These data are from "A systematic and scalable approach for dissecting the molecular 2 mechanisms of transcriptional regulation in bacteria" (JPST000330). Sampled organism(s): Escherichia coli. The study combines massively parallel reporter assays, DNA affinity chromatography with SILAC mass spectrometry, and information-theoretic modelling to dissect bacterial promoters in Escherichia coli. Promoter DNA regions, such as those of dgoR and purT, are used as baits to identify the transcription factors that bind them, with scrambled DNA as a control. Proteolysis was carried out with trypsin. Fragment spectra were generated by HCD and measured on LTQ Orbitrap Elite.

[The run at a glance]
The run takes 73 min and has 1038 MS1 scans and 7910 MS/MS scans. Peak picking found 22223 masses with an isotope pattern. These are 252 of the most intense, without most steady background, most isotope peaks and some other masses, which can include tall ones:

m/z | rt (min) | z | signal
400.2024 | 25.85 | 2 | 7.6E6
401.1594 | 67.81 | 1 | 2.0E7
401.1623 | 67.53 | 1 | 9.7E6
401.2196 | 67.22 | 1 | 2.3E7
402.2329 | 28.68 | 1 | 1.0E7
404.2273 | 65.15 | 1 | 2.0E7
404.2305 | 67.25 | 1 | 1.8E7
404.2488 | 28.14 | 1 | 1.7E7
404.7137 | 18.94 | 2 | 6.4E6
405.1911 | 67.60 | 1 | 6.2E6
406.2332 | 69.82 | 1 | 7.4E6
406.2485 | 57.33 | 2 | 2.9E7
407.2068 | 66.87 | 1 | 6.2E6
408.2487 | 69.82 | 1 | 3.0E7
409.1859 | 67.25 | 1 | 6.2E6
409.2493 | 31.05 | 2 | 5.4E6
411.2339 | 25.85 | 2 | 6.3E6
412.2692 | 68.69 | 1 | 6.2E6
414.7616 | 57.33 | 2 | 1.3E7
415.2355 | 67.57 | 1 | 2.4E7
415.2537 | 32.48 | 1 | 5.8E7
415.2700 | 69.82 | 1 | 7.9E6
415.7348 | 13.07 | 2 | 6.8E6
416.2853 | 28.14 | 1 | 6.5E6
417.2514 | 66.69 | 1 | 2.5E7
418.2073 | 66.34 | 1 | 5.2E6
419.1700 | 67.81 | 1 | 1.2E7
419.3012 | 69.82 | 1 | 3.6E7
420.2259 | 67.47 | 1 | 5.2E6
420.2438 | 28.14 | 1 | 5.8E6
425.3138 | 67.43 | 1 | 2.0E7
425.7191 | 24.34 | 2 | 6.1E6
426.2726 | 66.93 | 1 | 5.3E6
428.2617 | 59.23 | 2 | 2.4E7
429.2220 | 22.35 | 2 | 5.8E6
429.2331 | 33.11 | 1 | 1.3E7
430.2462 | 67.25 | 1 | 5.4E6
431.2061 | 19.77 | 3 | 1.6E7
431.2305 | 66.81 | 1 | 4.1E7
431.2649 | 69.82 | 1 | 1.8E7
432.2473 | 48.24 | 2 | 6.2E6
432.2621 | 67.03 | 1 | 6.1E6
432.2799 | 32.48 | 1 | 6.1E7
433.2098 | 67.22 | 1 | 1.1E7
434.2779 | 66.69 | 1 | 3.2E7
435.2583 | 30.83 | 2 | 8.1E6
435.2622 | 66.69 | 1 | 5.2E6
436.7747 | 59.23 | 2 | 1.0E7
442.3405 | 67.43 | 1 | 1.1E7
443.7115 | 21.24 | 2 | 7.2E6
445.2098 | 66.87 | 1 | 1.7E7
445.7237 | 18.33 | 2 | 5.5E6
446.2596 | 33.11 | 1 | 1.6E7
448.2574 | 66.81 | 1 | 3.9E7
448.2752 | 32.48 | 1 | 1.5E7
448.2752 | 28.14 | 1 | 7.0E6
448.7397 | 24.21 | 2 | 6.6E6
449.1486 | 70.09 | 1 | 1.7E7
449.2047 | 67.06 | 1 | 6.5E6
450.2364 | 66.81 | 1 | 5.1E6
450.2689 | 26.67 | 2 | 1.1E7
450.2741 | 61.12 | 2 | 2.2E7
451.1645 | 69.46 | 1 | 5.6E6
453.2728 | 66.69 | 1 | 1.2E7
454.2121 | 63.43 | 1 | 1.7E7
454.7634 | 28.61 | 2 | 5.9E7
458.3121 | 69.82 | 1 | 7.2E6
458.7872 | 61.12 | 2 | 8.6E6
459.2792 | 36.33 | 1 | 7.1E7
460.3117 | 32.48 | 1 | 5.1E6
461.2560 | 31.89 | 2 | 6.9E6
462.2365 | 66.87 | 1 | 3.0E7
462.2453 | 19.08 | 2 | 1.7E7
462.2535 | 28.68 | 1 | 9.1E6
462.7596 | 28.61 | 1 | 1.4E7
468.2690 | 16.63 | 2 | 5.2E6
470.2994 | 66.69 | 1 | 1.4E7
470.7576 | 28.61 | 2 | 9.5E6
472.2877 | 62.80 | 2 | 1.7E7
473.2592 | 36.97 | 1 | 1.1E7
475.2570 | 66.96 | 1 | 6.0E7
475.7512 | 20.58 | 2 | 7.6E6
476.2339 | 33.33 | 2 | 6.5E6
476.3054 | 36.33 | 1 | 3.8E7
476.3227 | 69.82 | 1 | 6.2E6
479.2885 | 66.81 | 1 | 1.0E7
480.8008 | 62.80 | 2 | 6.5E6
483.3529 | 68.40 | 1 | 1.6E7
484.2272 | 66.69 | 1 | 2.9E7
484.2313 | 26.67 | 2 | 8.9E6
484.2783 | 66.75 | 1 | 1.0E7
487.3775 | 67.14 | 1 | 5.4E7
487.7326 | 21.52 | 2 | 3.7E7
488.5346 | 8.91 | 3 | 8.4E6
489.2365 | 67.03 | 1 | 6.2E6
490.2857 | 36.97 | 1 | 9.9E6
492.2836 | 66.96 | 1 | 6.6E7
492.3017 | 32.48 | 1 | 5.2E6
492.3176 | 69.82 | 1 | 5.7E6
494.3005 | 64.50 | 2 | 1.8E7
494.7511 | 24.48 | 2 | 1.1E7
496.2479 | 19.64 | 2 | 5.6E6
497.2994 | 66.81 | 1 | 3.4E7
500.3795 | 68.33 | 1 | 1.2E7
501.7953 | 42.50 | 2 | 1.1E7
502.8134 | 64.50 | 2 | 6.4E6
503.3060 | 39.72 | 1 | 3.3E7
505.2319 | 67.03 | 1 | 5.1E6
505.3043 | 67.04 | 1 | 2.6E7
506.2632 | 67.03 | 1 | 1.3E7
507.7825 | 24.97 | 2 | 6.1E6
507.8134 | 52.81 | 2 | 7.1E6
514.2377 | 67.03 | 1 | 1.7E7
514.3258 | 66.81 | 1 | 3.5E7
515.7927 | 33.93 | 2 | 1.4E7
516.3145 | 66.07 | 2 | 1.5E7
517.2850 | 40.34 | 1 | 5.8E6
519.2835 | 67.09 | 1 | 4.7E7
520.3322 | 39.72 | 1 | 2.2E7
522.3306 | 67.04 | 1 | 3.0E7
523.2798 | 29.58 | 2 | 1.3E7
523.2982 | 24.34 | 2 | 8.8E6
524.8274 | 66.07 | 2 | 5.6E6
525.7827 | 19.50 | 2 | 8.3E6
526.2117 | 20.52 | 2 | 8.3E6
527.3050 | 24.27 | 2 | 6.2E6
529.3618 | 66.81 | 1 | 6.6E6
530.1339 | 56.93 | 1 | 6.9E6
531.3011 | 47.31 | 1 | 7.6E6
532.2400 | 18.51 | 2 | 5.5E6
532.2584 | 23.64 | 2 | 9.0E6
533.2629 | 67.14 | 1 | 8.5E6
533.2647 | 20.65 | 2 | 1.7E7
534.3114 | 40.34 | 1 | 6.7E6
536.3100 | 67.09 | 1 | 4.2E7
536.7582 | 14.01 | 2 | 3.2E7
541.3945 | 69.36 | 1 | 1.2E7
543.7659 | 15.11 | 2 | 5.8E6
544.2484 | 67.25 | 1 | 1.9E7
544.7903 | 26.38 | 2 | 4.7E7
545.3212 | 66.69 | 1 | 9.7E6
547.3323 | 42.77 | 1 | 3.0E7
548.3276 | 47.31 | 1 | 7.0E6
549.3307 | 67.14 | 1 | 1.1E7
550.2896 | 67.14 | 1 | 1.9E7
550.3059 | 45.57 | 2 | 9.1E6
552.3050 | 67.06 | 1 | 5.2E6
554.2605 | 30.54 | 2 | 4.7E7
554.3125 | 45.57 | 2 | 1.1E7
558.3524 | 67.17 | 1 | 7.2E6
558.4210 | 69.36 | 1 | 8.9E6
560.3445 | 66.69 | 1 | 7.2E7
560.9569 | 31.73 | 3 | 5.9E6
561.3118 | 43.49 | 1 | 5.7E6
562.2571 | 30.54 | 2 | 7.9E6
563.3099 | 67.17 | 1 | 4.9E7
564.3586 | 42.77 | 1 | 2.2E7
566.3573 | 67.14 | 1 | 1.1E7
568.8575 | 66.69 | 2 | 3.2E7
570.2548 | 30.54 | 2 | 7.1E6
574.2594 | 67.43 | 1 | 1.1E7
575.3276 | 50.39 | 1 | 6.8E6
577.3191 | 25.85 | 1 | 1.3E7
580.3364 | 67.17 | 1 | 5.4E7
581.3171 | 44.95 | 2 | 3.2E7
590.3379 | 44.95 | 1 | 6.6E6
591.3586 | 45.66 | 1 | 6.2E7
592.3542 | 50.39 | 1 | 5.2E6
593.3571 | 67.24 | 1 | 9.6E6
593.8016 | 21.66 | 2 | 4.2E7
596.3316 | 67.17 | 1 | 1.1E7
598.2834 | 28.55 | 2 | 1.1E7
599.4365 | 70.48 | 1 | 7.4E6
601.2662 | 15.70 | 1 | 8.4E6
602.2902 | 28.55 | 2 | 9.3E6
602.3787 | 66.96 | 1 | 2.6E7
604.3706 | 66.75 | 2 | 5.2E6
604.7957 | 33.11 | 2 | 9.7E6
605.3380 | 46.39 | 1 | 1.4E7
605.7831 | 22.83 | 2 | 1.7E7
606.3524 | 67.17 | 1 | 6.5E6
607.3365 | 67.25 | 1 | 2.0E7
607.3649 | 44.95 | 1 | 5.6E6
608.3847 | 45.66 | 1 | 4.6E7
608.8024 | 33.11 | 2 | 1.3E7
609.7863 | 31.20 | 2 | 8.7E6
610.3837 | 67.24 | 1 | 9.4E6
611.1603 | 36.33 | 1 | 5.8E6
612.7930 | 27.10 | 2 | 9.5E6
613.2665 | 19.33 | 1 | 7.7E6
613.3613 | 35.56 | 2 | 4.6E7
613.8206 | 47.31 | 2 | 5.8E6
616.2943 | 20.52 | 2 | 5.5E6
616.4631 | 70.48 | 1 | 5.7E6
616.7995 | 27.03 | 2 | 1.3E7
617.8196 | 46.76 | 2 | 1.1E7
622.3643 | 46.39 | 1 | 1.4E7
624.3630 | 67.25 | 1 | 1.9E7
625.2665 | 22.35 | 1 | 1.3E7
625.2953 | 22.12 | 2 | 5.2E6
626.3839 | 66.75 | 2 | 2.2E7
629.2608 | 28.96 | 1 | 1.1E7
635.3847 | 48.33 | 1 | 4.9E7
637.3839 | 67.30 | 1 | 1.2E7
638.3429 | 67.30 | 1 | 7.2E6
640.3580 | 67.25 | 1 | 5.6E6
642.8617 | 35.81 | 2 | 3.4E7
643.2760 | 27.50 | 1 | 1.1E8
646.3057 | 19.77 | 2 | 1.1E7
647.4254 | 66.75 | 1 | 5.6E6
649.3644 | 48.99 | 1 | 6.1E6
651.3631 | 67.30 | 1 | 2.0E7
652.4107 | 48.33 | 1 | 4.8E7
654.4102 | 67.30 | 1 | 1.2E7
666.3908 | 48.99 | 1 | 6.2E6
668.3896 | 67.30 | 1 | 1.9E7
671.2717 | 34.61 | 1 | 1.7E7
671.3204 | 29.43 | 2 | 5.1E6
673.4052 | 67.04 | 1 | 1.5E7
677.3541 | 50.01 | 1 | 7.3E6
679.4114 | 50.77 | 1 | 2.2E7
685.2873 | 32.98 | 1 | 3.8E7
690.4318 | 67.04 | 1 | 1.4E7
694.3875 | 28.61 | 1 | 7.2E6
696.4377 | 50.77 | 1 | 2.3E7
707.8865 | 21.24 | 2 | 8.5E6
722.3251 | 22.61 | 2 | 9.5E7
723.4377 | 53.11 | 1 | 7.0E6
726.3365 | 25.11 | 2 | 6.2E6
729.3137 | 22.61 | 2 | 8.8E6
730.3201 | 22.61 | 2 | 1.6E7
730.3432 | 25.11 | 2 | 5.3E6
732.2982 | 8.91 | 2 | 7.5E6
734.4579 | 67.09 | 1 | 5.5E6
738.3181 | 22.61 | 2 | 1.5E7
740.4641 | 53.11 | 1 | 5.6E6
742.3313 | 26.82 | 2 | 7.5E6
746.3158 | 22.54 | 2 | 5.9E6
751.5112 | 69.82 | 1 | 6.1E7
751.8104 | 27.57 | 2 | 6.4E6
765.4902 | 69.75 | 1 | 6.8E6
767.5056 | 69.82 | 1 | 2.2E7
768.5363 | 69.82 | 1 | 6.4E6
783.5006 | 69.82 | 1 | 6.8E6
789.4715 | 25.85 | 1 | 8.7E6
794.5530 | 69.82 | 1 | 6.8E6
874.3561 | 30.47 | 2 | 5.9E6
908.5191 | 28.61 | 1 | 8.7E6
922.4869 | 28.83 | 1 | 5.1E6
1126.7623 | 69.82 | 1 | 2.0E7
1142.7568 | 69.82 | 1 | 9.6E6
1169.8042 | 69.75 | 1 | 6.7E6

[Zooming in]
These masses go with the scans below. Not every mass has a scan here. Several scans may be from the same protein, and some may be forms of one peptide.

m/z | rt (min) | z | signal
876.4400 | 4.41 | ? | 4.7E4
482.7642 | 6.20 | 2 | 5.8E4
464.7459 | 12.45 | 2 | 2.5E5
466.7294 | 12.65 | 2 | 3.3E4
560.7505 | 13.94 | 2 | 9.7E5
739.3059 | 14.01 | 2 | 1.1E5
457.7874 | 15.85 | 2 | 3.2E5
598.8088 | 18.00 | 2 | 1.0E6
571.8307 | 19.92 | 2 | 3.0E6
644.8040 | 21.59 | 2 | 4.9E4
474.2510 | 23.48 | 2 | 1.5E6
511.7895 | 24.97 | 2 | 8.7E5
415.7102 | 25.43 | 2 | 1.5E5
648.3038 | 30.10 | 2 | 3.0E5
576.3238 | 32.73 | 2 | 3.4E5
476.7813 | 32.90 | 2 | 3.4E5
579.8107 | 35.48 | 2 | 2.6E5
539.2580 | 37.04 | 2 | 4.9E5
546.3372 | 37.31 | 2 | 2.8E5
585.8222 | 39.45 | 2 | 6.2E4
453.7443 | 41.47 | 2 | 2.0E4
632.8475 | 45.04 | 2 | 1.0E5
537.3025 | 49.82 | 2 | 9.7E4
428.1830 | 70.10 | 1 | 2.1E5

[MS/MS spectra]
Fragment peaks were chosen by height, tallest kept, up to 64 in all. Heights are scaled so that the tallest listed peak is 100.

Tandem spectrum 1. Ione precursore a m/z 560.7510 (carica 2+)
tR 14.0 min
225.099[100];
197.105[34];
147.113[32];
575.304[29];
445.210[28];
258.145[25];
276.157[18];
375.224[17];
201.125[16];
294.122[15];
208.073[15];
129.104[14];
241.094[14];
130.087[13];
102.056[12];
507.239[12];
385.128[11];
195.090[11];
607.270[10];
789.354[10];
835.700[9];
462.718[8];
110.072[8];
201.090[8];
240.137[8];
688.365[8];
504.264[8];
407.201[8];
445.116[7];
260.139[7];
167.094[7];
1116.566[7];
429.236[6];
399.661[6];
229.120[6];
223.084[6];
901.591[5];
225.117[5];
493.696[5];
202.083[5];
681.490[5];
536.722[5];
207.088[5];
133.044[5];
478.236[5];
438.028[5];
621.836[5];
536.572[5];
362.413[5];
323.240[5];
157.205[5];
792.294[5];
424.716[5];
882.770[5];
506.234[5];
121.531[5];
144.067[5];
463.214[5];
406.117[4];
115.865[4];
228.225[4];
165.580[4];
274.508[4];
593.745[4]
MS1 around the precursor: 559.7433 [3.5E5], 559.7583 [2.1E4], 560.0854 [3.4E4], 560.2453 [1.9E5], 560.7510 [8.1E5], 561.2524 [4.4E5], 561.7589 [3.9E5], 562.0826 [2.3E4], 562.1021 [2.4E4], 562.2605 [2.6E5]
Peptide candidates: none found

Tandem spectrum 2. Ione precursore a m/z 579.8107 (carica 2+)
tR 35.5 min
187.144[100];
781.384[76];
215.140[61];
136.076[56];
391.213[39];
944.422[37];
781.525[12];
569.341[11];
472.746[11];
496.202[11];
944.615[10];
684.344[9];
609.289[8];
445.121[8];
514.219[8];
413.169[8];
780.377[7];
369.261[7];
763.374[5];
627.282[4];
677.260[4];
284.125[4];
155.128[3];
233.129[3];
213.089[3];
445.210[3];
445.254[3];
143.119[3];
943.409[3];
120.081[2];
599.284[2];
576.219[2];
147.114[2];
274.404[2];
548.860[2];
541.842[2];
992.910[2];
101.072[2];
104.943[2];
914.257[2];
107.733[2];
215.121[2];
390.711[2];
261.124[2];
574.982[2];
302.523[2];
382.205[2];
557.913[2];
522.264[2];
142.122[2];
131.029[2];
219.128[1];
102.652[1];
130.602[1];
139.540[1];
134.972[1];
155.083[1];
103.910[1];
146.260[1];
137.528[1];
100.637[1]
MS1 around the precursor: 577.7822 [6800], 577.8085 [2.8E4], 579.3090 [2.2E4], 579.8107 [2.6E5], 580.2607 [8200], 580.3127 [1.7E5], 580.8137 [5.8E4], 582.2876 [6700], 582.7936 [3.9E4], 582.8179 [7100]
Peptide candidates:
* TLYPDAETIK[Label:13C(6)15N(2)] - very strong
From: Spermidine/putrescine-binding periplasmic protein (potD, P0AFK9)
Interpreted peaks: a2 187.144; b2 215.140; Imm-Y 136.076; y7 2+ 391.213; y5 569.341; y8 2+ 472.746; internal PDAET 514.219; internal PDAE 413.169; y3 369.261; internal PDA 284.125; y1 155.128; internal YP-CO 233.129; internal PD 213.089; internal YP 261.124; y7-H2O 2+ 382.205

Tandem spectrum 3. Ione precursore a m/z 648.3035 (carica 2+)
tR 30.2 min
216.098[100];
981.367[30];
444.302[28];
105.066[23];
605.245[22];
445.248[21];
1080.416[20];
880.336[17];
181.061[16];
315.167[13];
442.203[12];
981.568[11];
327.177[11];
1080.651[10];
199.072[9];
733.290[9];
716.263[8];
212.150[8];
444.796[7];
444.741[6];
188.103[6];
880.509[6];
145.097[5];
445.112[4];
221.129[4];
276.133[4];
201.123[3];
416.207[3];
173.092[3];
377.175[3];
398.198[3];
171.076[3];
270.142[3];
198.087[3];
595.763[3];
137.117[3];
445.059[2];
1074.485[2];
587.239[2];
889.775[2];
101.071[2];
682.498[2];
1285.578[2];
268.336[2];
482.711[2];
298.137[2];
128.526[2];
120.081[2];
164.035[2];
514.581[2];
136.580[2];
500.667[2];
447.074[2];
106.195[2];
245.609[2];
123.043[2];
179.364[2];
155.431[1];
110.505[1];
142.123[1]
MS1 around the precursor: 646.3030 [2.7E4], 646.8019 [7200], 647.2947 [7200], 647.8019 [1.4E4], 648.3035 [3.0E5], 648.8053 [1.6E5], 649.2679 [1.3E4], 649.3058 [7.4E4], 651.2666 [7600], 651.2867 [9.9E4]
Peptide candidates:
* SQVTFQYDDGK[Label:13C(6)15N(2)] - very strong
From: S-adenosylmethionine synthase (metK, P0A819)
Interpreted peaks: b2 216.098; b3 315.167; y4 442.203; y3 327.177; b2-NH3 199.072; y2 212.150; a2 188.103; internal FQ 276.133; internal VT 201.123; b4 416.207; b4-H2O 398.198; b2-H2O 198.087; y1-H2O 137.117; Imm-Q 101.071; y8-NH3 2+ 482.711; b3-NH3 298.137; Imm-F 120.081

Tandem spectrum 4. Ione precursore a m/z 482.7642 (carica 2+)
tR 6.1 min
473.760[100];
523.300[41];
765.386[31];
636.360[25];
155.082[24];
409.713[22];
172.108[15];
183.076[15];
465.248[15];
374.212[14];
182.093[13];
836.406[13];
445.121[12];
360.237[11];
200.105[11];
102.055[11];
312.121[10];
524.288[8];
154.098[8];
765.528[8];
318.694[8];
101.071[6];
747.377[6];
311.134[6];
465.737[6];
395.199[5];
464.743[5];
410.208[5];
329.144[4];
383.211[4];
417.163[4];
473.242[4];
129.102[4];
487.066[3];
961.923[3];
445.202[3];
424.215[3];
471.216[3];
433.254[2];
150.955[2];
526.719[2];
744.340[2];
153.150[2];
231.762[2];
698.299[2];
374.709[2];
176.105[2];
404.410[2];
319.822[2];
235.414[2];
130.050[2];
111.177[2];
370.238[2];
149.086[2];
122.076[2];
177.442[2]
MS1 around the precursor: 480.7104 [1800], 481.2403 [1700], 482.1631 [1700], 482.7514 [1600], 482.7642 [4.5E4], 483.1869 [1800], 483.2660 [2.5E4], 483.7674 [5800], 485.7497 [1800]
Peptide candidates:
* QAELYRGK - very strong
From: Phosphoribosylaminoimidazole-succinocarboxamide synthase (purC, P0A7D9)
Interpreted peaks: precursor-H2O 2+ 473.760; y4 523.300; b7 2+ 409.713; a2 172.108; b2-NH3 183.076; y6-H2O 2+ 374.212; b2-H2O 182.093; y3 360.237; b2 200.105; Imm-E 102.055; b3-NH3 312.121; y5 2+ 318.694; a1 101.071; b3-H2O 311.134; y7-NH3 2+ 410.208; b3 329.144; y6 2+ 383.211; y1-H2O 129.102; b4-H2O 424.215; internal LYR 433.254; y6-NH3 2+ 374.709

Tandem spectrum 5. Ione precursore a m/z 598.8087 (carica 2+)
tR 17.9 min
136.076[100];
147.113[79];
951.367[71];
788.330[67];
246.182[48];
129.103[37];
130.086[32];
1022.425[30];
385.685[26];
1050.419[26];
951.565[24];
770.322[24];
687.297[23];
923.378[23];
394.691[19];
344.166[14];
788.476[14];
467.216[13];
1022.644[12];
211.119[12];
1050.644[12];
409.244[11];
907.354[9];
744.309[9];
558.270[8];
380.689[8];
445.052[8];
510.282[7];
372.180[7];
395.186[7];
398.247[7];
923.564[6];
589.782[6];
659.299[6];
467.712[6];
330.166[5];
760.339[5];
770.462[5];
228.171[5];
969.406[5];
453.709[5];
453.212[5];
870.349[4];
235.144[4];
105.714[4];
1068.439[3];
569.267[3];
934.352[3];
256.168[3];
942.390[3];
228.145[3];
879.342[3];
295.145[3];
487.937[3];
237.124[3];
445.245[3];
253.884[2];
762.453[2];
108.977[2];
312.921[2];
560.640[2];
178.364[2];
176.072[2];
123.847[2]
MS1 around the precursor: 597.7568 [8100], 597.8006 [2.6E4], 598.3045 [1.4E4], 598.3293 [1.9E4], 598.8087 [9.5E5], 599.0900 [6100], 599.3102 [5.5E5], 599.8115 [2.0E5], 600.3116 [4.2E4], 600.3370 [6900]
Peptide candidates:
* ARVAC[Carbamidomethyl]ETYVK - very strong
From: S-adenosylmethionine synthase (metK, P0A819)
Interpreted peaks: Imm-Y 136.076; y1 147.113; y2 246.182; y1-H2O 129.103; y1-NH3 130.086; b7-H2O 2+ 385.685; b7 2+ 394.691; b6 2+ 344.166; b8-H2O 2+ 467.216; b2-NH3 211.119; y3 409.244; b5 558.270; y4 510.282; b7 2+ isotope 395.186; b4 398.247; b8-NH3 2+ 467.712; y2-H2O 228.171; b2 228.145

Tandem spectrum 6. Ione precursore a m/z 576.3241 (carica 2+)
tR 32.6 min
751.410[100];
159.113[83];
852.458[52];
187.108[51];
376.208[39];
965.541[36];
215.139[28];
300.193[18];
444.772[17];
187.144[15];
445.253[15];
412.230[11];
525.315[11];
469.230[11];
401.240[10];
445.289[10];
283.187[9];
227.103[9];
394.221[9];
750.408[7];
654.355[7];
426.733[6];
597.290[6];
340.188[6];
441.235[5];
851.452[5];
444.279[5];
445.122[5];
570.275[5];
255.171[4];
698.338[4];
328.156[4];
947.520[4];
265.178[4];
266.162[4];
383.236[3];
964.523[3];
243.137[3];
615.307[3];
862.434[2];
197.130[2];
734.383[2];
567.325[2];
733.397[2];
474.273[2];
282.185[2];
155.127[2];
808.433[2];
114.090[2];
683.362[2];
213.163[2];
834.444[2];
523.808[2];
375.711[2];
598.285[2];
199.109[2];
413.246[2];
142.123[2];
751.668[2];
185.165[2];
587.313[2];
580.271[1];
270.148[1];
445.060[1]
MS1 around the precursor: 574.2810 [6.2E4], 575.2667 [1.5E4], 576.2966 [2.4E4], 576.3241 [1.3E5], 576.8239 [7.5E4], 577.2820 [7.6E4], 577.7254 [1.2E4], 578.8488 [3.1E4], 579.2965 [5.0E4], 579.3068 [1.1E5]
Peptide candidates:
* SVITPEIEQK[Label:13C(6)15N(2)] - very strong
From: 7alpha-hydroxysteroid dehydrogenase (hdhA, P0AET9)
Interpreted peaks: y6 751.410; a2 159.113; y7 852.458; b2 187.108; y6 2+ 376.208; y8 965.541; internal IT 215.139; b3 300.193; internal IT-CO 187.144; y3 412.230; y4 525.315; internal PEIE 469.230; b4 401.240; y2 283.187; internal PE 227.103; y3-H2O 394.221; y5 654.355; y7 2+ 426.733; internal PEIEQ 597.290; internal PEI 340.188; internal ITPE 441.235; b8-H2O 851.452; internal TPE 328.156; y2-H2O 265.178; y2-NH3 266.162; internal EI 243.137; internal IT-H2O 197.130; y6-NH3 734.383; precursor-H2O 2+ 567.325; y6-H2O 733.397; y8-H2O 2+ 474.273; b3-H2O 282.185; y1 155.127; internal VI 213.163; y7-H2O 834.444; y9-H2O 2+ 523.808; internal PEIEQ isotope 598.285; internal TP 199.109; internal VI-CO 185.165

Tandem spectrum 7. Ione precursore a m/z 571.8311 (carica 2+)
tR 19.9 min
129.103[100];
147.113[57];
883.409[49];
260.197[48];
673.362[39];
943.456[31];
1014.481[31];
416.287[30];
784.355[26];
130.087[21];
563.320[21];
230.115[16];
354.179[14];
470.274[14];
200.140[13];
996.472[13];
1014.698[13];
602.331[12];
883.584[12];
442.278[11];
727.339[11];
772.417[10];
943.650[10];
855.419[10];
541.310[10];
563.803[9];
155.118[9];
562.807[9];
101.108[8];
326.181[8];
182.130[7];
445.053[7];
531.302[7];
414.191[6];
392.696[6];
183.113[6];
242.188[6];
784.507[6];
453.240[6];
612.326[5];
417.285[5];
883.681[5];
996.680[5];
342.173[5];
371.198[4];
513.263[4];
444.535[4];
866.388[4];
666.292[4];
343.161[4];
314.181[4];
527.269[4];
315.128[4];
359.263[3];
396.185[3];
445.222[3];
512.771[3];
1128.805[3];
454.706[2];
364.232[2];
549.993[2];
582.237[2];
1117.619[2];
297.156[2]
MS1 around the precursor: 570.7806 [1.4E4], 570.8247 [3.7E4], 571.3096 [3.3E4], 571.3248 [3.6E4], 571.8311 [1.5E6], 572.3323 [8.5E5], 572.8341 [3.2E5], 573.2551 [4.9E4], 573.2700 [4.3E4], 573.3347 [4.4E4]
Peptide candidates:
* KAGNVAADGVIK - very strong
From: Elongation factor Ts (tsf, P0A6P3)
Interpreted peaks: y1-H2O 129.103; y1 147.113; y2 260.197; y7 673.362; y4 416.287; y1-NH3 130.087; precursor-NH3 2+ 563.320; b4-NH3 354.179; b5 470.274; b2 200.140; y6 602.331; a5 442.278; b8 727.339; b6 541.310; precursor-H2O 2+ 562.807; a1 101.108; b2-H2O 182.130; y5 531.302; b9 2+ 392.696; b2-NH3 183.113; y2-H2O 242.188; b5-NH3 453.240; b7 612.326; y4 isotope 417.285; internal AGNV 342.173; b4 371.198; internal ADGV 343.161; internal AADG 315.128; y3 359.263

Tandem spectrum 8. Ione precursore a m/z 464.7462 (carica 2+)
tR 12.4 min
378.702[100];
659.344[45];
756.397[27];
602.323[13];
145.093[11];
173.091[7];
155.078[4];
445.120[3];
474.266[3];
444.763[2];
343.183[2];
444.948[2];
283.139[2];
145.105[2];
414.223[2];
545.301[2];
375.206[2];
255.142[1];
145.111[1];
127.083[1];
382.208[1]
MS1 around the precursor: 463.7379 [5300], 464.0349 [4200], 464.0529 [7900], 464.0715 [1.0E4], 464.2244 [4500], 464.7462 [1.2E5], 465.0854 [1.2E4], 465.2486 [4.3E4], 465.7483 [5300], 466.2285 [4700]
Peptide candidates:
* TAPGGAVREA - very strong
From: Uncharacterized HTH-type transcriptional regulator YafC (yafC, P30864)
Interpreted peaks: y8 2+ 378.702; y7 659.344; y8 756.397; y6 602.323; b2 173.091; internal PG 155.078; y4 474.266; internal APGG 283.139; y9 2+ 414.223; y5 545.301; internal PG-CO 127.083; internal PGGAV 382.208

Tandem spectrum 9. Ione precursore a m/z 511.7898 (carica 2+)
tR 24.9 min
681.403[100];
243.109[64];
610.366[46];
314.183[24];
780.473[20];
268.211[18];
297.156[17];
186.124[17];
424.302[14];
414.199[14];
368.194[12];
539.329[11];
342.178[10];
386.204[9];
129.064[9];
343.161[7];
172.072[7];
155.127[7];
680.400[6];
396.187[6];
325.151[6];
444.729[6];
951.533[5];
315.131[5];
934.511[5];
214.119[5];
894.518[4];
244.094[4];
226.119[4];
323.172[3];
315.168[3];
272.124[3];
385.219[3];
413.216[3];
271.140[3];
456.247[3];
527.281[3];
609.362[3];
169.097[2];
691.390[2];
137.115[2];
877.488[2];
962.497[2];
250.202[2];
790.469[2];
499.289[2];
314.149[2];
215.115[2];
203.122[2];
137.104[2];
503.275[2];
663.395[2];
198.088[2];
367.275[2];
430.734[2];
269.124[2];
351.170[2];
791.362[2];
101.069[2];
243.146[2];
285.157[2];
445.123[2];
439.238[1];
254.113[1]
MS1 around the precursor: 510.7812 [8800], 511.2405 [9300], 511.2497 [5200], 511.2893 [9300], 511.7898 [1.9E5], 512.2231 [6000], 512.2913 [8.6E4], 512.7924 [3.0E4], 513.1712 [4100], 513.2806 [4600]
Peptide candidates:
* AGNVAADGVIK[Label:13C(6)15N(2)] - very strong
From: Elongation factor Ts (tsf, P0A6P3)
Interpreted peaks: y7 681.403; b3 243.109; y6 610.366; a4 314.183; y8 780.473; y2 268.211; internal NV-CO 186.124; y4 424.302; y5 539.329; b4 342.178; b2 129.064; internal ADGV 343.161; internal GN 172.072; y1 155.127; b5-NH3 396.187; b4-NH3 325.151; y10 951.533; internal AADG 315.131; y10-NH3 934.511; internal NV 214.119; y9 894.518; internal ADG 244.094; internal DGV 272.124; a5 385.219; b5 413.216; internal GNV 271.140; y1-H2O 137.115; y9-NH3 877.488; y2-H2O 250.202; a3 215.115; precursor-NH3 2+ 503.275; y7-H2O 663.395; internal NVA 285.157

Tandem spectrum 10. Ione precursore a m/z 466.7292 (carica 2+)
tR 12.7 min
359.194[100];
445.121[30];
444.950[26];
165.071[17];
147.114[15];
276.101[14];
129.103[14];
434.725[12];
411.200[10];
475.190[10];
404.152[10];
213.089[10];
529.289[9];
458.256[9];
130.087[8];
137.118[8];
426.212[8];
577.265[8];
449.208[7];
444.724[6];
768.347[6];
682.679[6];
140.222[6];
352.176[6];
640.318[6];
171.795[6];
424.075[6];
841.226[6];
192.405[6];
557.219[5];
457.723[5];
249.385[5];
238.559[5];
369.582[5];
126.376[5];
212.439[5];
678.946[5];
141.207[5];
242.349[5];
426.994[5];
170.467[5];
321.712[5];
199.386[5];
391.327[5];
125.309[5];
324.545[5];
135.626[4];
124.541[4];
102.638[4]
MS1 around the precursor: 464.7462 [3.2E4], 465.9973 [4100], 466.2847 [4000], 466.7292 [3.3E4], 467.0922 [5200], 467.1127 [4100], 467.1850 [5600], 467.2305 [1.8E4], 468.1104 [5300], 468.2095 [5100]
Peptide candidates:
* M[Oxidation]QQAVPDK - very strong
From: Quinolinate synthase (nadA, Q8X963)
Interpreted peaks: y3 359.194; y1 147.114; b2 276.101; y1-H2O 129.103; precursor-CH4SO 2+ 434.725; b4-CH4SO 411.200; b4 475.190; b3 404.152; internal PD 213.089; y5 529.289; y4 458.256; y1-NH3 130.087; b7-H2O 768.347; y6-NH3 640.318; b5-NH3 557.219; precursor-H2O 2+ 457.723

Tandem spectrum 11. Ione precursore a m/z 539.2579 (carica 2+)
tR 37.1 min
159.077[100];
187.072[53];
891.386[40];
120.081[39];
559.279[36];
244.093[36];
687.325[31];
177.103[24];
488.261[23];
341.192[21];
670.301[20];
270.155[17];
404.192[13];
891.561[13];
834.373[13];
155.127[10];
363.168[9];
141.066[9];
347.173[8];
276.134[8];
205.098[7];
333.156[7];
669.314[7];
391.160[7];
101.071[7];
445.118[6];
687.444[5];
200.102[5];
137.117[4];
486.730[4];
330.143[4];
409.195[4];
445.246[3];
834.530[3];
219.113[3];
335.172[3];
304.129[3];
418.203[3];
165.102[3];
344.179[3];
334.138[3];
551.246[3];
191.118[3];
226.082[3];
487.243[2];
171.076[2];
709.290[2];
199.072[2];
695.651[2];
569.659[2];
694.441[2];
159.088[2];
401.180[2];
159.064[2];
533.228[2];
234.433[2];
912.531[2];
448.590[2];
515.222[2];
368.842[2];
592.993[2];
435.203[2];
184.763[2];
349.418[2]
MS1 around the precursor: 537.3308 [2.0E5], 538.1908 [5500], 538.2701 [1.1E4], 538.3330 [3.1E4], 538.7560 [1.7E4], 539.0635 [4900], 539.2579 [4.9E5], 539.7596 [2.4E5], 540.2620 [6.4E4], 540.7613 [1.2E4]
Peptide candidates:
* DAGFQAFADK[Label:13C(6)15N(2)] - very strong
From: Elongation factor Ts (tsf, P0A6P3)
Interpreted peaks: a2 159.077; b2 187.072; Imm-F 120.081; b3 244.093; internal GF-CO 177.103; y4 488.261; y3 341.192; y2 270.155; internal AGFQ 404.192; y1 155.127; a4 363.168; internal FQA 347.173; internal FQ 276.134; internal GF 205.098; internal GFQ 333.156; b4 391.160; Imm-Q 101.071; internal QA 200.102; y1-H2O 137.117; internal AF 219.113; y6-H2O 2+ 335.172; internal QAFA 418.203; y6 2+ 344.179; internal FAD 334.138; internal AF-CO 191.118; b3-H2O 226.082

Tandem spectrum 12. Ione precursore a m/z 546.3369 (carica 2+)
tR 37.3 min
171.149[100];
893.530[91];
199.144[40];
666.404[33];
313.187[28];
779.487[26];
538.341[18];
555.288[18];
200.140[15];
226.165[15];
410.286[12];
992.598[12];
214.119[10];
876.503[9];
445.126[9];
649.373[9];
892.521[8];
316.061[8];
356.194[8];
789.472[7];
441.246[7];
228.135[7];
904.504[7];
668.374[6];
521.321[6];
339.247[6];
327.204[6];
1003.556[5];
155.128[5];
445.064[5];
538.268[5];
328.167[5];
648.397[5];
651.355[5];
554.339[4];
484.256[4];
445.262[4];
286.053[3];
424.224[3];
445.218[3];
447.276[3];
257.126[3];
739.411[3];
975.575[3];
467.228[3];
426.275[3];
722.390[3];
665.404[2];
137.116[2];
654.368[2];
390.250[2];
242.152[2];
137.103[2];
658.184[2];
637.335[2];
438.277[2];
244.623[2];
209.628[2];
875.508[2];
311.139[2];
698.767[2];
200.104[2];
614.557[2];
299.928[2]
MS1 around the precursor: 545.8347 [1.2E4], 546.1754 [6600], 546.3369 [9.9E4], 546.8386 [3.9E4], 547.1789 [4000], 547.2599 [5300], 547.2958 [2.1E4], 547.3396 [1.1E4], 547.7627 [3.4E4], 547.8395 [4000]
Peptide candidates:
* VVNLQQAIAK[Label:13C(6)15N(2)] - very strong
From: D-cysteine desulfhydrase (dcyD, Q8XBC7)
Interpreted peaks: a2 171.149; y8 893.530; b2 199.144; y6 666.404; b3 313.187; y7 779.487; y5 538.341; internal NL-CO 200.140; y2 226.165; y4 410.286; y9 992.598; internal VN 214.119; y8-NH3 876.503; y6-NH3 649.373; internal NLQ 356.194; internal LQQA 441.246; internal NL 228.135; y5-NH3 521.321; y3 339.247; internal VNL 327.204; y1 155.128; internal QQA 328.167; internal NLQQ 484.256; internal QQ 257.126; y9-NH3 975.575; b4 426.275; y1-H2O 137.116; y7 2+ 390.250; internal LQ 242.152; internal QA 200.104

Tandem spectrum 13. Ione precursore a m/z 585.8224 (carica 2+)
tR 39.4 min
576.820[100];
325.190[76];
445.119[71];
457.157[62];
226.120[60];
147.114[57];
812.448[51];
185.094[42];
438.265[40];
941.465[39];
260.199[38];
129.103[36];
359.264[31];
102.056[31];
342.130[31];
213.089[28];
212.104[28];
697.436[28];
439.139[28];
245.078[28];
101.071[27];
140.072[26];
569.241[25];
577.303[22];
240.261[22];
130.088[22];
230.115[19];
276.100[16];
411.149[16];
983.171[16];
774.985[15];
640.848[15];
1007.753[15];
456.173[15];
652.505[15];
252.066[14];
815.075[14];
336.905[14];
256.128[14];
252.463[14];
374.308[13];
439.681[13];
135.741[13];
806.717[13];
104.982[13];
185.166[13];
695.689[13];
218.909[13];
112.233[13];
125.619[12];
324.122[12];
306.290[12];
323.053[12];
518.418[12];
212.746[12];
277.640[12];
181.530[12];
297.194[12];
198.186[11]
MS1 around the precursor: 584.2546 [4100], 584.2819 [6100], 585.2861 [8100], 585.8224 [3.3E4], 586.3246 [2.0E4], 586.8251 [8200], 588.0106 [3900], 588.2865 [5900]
Peptide candidates:
* QTEDIPQVLK - very strong
From: Acetolactate synthase isozyme 3 large subunit (ilvI, P00893)
Interpreted peaks: precursor-H2O 2+ 576.820; internal PQV 325.190; b4-NH3 457.157; y1 147.114; y2 260.199; y1-H2O 129.103; y3 359.264; Imm-E 102.056; b3-NH3 342.130; b2-NH3 213.089; b2-H2O 212.104; a1 101.071; precursor-NH3 2+ 577.303; y1-NH3 130.088; b2 230.115; b4-H2O 456.173

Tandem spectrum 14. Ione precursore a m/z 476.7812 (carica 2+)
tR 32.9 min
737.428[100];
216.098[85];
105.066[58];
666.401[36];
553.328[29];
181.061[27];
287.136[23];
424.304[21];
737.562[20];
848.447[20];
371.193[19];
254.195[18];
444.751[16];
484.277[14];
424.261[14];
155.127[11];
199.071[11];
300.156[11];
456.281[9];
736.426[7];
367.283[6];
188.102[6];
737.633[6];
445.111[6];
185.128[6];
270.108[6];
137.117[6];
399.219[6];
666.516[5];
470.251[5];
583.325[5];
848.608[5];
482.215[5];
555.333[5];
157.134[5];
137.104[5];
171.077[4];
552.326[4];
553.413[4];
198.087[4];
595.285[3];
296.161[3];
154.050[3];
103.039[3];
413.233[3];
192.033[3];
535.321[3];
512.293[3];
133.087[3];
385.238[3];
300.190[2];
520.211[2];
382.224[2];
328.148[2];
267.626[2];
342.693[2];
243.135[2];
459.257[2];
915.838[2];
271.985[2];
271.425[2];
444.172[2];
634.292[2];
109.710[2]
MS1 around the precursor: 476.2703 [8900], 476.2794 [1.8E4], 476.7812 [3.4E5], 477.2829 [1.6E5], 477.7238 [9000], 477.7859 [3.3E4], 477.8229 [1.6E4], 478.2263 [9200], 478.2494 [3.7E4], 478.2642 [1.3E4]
Peptide candidates:
* SQAIEGLVK[Label:13C(6)15N(2)] - very strong
From: Trigger factor (tig, P0A851)
Interpreted peaks: b2 216.098; b3 287.136; y4 424.304; internal AIEG 371.193; y2 254.195; y8-H2O 2+ 424.261; y1 155.127; b2-NH3 199.071; internal IEG 300.156; y3 367.283; a2 188.102; b3-NH3 270.108; y1-H2O 137.117; internal EGLV 399.219; b2-H2O 198.087; y5-H2O 535.321

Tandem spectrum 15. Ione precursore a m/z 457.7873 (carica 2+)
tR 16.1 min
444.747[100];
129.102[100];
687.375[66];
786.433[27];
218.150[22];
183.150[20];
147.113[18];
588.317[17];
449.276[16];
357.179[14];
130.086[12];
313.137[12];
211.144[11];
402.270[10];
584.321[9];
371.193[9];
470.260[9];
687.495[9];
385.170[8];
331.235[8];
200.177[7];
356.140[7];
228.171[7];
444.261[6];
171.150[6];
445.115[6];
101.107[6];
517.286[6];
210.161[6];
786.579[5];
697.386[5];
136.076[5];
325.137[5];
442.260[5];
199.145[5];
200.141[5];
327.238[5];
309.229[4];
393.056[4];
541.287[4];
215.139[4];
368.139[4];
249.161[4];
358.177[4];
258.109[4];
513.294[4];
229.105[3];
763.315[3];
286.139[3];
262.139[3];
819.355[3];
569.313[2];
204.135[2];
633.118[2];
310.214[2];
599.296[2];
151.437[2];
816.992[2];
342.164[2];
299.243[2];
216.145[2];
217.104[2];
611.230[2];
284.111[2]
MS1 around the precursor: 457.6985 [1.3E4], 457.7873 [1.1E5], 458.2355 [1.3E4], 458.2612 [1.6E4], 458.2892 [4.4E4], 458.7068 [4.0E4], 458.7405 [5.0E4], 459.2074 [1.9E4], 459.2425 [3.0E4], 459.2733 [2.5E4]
Peptide candidates:
* KVVADAIAK - very strong
From: Pyruvate dehydrogenase E1 component (aceE, P0AFG9)
Interpreted peaks: y1-H2O 129.102; y2 218.150; y1 147.113; y6 588.317; precursor-NH3 2+ 449.276; internal VADA 357.179; y1-NH3 130.086; b2-NH3 211.144; y4 402.270; b6 584.321; internal ADAI 371.193; y3 331.235; a2 200.177; b2 228.171; a1 101.107; y5 517.286; b2-H2O 210.161; y2-H2O 200.141; b3 327.238; b3-H2O 309.229; internal VADA isotope 358.177; internal ADA 258.109; b5 513.294; internal VAD 286.139; b3-NH3 310.214; a3 299.243

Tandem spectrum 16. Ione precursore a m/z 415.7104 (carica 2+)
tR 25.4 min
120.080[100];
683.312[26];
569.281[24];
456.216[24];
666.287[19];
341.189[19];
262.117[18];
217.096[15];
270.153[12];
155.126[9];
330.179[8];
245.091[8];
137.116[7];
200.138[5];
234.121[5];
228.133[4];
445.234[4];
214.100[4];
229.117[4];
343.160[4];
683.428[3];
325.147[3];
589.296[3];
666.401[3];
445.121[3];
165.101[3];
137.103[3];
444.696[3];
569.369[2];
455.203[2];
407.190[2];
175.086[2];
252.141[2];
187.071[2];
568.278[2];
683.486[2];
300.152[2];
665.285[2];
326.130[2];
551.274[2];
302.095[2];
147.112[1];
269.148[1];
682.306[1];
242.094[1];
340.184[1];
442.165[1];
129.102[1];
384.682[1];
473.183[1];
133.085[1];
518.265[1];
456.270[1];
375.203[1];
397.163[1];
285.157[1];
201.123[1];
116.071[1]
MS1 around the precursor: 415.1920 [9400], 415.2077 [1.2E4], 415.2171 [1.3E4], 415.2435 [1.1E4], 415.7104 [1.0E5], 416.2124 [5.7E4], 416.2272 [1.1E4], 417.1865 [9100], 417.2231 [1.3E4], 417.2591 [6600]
Peptide candidates:
* FNIDADK[Label:13C(6)15N(2)] - very strong
From: Pyruvate dehydrogenase E1 component (aceE, P0AFG9)
Interpreted peaks: Imm-F 120.080; y4 456.216; y3 341.189; b2 262.117; y2 270.153; y1 155.126; b2-NH3 245.091; y1-H2O 137.116; internal NI-CO 200.138; a2 234.121; internal NI 228.133; internal ID 229.117; internal NID 343.160; y2-H2O 252.141; internal DA 187.071; internal IDA 300.152; internal DAD 302.095; b3 375.203; y5 2+ 285.157; internal ID-CO 201.123

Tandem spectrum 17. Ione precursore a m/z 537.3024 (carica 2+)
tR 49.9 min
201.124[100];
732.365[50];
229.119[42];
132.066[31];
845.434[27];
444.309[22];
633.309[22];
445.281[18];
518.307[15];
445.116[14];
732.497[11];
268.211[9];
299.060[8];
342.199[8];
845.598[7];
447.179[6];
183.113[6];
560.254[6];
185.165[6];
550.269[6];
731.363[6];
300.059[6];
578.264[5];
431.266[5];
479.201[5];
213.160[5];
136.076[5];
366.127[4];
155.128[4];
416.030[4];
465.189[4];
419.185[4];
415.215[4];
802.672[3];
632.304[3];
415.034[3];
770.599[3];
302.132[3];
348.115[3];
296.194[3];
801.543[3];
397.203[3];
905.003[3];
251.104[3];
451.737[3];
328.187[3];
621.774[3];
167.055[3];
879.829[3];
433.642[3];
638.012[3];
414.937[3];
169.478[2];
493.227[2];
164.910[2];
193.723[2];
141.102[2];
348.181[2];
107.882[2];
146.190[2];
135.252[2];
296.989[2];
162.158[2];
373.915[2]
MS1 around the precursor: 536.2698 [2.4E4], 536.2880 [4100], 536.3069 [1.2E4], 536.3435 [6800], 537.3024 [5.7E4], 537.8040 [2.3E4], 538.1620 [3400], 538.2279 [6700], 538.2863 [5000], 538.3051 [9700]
Peptide candidates:
* DLIVDSYIK[Label:13C(6)15N(2)] - very strong
From: Modulator of FtsH protease HflC (hflC, P0ABC5)
Interpreted peaks: a2 201.124; b2 229.119; y5 633.309; y4 518.307; y2 268.211; b3 342.199; y3 431.266; Imm-Y 136.076; internal DSY 366.127; y1 155.128; internal IVDS 415.215; internal VDS 302.132; internal DSY-H2O 348.115; internal IVD 328.187

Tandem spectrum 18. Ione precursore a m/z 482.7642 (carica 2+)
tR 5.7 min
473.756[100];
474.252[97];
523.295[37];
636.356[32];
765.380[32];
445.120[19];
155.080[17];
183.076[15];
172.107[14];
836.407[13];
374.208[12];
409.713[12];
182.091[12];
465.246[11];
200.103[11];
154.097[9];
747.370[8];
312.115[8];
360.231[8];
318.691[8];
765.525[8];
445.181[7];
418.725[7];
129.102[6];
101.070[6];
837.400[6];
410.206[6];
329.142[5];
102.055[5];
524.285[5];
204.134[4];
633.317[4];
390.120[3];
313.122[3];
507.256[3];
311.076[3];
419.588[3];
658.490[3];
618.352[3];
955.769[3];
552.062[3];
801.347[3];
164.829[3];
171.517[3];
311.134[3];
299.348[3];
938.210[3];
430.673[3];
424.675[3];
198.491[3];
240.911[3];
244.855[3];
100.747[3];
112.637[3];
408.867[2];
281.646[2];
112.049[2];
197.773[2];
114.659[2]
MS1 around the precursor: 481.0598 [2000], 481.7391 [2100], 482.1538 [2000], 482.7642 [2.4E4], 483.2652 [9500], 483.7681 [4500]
Same precursor as scan 4 and at about the same time. The peaks in common include that scan's b2, b3, b7 2+, y3, y4 and y5 2+.
Peptide candidates:
* QAELYRGK - very strong
From: Phosphoribosylaminoimidazole-succinocarboxamide synthase (purC, P0A7D9)
Interpreted peaks: precursor-H2O 2+ 473.756; precursor-NH3 2+ 474.252; y4 523.295; y5 636.356; b2-NH3 183.076; a2 172.107; y6-H2O 2+ 374.208; b7 2+ 409.713; b2-H2O 182.091; b2 200.103; b3-NH3 312.115; y3 360.231; y5 2+ 318.691; y7 2+ 418.725; y1-H2O 129.102; a1 101.070; y7-NH3 2+ 410.206; b3 329.142; Imm-E 102.055; y2 204.134; b3-NH3 isotope 313.122; b3-H2O 311.134

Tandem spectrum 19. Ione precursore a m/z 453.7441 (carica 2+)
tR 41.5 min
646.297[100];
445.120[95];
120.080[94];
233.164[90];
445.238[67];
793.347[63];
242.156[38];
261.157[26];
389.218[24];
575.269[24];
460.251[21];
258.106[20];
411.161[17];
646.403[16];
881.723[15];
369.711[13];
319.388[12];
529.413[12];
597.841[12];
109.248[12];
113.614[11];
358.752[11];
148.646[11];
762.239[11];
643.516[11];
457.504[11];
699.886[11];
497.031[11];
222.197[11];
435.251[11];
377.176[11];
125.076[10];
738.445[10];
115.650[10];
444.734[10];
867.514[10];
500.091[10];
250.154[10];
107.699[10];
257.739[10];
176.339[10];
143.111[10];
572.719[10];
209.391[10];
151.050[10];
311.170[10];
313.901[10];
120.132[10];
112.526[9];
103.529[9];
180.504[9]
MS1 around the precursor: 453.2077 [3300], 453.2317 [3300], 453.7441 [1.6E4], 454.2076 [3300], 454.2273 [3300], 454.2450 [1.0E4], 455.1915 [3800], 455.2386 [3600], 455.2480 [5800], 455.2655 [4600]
Peptide candidates:
* LFADAFSK[Label:13C(6)15N(2)] - very strong
From: Modulator of FtsH protease HflC (hflC, P0ABC5)
Interpreted peaks: y6 646.297; Imm-F 120.080; a2 233.164; precursor-NH3 2+ 445.238; y2 242.156; b2 261.157; y3 389.218; y5 575.269; y4 460.251; internal ADA 258.106; precursor-H2O 2+ 444.734

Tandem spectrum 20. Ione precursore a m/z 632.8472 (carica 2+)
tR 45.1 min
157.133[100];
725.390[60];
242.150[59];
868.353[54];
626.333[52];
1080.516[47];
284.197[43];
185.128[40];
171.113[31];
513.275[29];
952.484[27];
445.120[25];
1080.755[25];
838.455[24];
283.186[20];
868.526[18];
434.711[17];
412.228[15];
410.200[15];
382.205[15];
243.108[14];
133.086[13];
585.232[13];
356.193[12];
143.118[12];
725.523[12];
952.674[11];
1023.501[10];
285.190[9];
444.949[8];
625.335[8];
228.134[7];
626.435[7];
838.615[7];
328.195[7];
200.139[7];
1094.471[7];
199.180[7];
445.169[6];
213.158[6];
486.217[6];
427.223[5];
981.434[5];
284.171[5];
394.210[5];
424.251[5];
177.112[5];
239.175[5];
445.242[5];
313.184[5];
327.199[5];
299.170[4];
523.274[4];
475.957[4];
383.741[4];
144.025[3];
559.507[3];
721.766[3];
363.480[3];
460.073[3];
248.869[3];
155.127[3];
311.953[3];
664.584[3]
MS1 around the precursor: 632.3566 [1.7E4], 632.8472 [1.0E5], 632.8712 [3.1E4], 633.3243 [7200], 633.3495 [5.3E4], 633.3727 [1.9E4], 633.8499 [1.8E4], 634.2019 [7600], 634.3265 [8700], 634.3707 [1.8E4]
Peptide candidates:
* AVLLPGDLSDEK[Label:13C(6)15N(2)] - moderate
From: Uncharacterized oxidoreductase YghA (yghA, P0AG85), if the peptide is right
Interpreted peaks: b3 284.197; b2 171.113; y8 2+ 434.711; a2 143.118; y2 284.171; y1 155.127

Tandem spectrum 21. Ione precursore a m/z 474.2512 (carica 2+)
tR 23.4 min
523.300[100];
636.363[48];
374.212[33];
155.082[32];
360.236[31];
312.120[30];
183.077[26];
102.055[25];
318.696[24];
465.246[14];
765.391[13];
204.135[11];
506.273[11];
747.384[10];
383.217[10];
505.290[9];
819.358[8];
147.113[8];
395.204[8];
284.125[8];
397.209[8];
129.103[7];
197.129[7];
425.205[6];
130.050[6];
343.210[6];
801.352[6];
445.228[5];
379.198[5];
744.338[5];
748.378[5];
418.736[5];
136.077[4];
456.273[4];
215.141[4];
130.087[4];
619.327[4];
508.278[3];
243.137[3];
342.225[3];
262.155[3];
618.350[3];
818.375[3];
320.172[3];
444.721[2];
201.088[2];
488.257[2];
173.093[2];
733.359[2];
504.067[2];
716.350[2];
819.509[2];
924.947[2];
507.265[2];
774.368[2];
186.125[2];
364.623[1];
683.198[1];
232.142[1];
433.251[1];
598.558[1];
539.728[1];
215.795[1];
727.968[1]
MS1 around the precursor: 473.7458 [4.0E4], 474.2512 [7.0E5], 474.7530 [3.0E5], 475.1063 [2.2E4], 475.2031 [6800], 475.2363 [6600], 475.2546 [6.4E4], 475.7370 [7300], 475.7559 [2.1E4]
Relative to scan 4, the neutral mass is about 17.03 Da lighter. Recurring here: that scan's y3, y4, y5 2+ and y6 2+. Shifted by that mass: scan 4's b2 to 183.077, b3 to 312.120.
Peptide candidates:
* [Gln->pyro-Glu]-QAELYRGK - very strong
From: Phosphoribosylaminoimidazole-succinocarboxamide synthase (purC, P0A7D9)
Interpreted peaks: y4 523.300; y6-H2O 2+ 374.212; a2 155.082; y3 360.236; b3 312.120; b2 183.077; Imm-E 102.055; y5 2+ 318.696; precursor-H2O 2+ 465.246; y2 204.135; y4-NH3 506.273; y6 2+ 383.217; y4-H2O 505.290; y1 147.113; a3 284.125; a4 397.209; y1-H2O 129.103; b4 425.205; y3-NH3 343.210; y7 2+ 418.736; Imm-Y 136.077; internal EL-CO 215.141; y1-NH3 130.087; internal EL 243.137; y3-H2O 342.225; y4 2+ 262.155; internal YR 320.172; internal AE 201.088; internal AE-CO 173.093; y2-H2O 186.125; internal LYR 433.251

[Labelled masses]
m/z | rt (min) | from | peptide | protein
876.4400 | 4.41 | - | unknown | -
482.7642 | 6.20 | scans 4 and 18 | QAELYRGK | purC
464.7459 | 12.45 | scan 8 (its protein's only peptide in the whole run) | TAPGGAVREA | yafC (rests on one peptide)
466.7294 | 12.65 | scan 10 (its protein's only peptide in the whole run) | M[Oxidation]QQAVPDK | nadA (rests on one peptide)
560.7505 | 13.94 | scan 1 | unknown | -
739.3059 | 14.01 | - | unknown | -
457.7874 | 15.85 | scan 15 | KVVADAIAK | aceE
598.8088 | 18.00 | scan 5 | ARVAC[Carbamidomethyl]ETYVK | metK
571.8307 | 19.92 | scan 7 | KAGNVAADGVIK | tsf
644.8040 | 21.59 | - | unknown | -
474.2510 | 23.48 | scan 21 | [Gln->pyro-Glu]-QAELYRGK | purC
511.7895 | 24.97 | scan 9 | AGNVAADGVIK[Label:13C(6)15N(2)] | tsf
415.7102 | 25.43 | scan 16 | FNIDADK[Label:13C(6)15N(2)] | aceE
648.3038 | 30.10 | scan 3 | SQVTFQYDDGK[Label:13C(6)15N(2)] | metK
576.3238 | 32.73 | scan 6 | SVITPEIEQK[Label:13C(6)15N(2)] | hdhA
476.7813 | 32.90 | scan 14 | SQAIEGLVK[Label:13C(6)15N(2)] | tig
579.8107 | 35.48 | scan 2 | TLYPDAETIK[Label:13C(6)15N(2)] | potD
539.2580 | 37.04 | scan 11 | DAGFQAFADK[Label:13C(6)15N(2)] | tsf
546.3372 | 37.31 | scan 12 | VVNLQQAIAK[Label:13C(6)15N(2)] | dcyD
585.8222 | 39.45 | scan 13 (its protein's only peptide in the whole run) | QTEDIPQVLK | ilvI (rests on one peptide)
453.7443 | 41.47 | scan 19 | LFADAFSK[Label:13C(6)15N(2)] | hflC
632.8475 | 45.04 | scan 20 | AVLLPGDLSDEK[Label:13C(6)15N(2)] (uncertain) | yghA, if the peptide is right
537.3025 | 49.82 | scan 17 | DLIVDSYIK[Label:13C(6)15N(2)] | hflC
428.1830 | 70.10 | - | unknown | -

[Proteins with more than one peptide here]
- Scans 3 and 5: 2 peptides of S-adenosylmethionine synthase (metK, P0A819). These scans cover residues 38-47 and 167-177 of its 384 residues.
- Scans 7, 9 and 11: 3 peptides of Elongation factor Ts (tsf, P0A6P3). These scans cover residues 52-63 and 86-95 of its 283 residues.
- Scans 15 and 16: 2 peptides of Pyruvate dehydrogenase E1 component (aceE, P0AFG9). These scans cover residues 866-881 of its 887 residues.
- Scans 17 and 19: 2 peptides of Modulator of FtsH protease HflC (hflC, P0ABC5). These scans cover residues 86-94 and 282-289 of its 334 residues.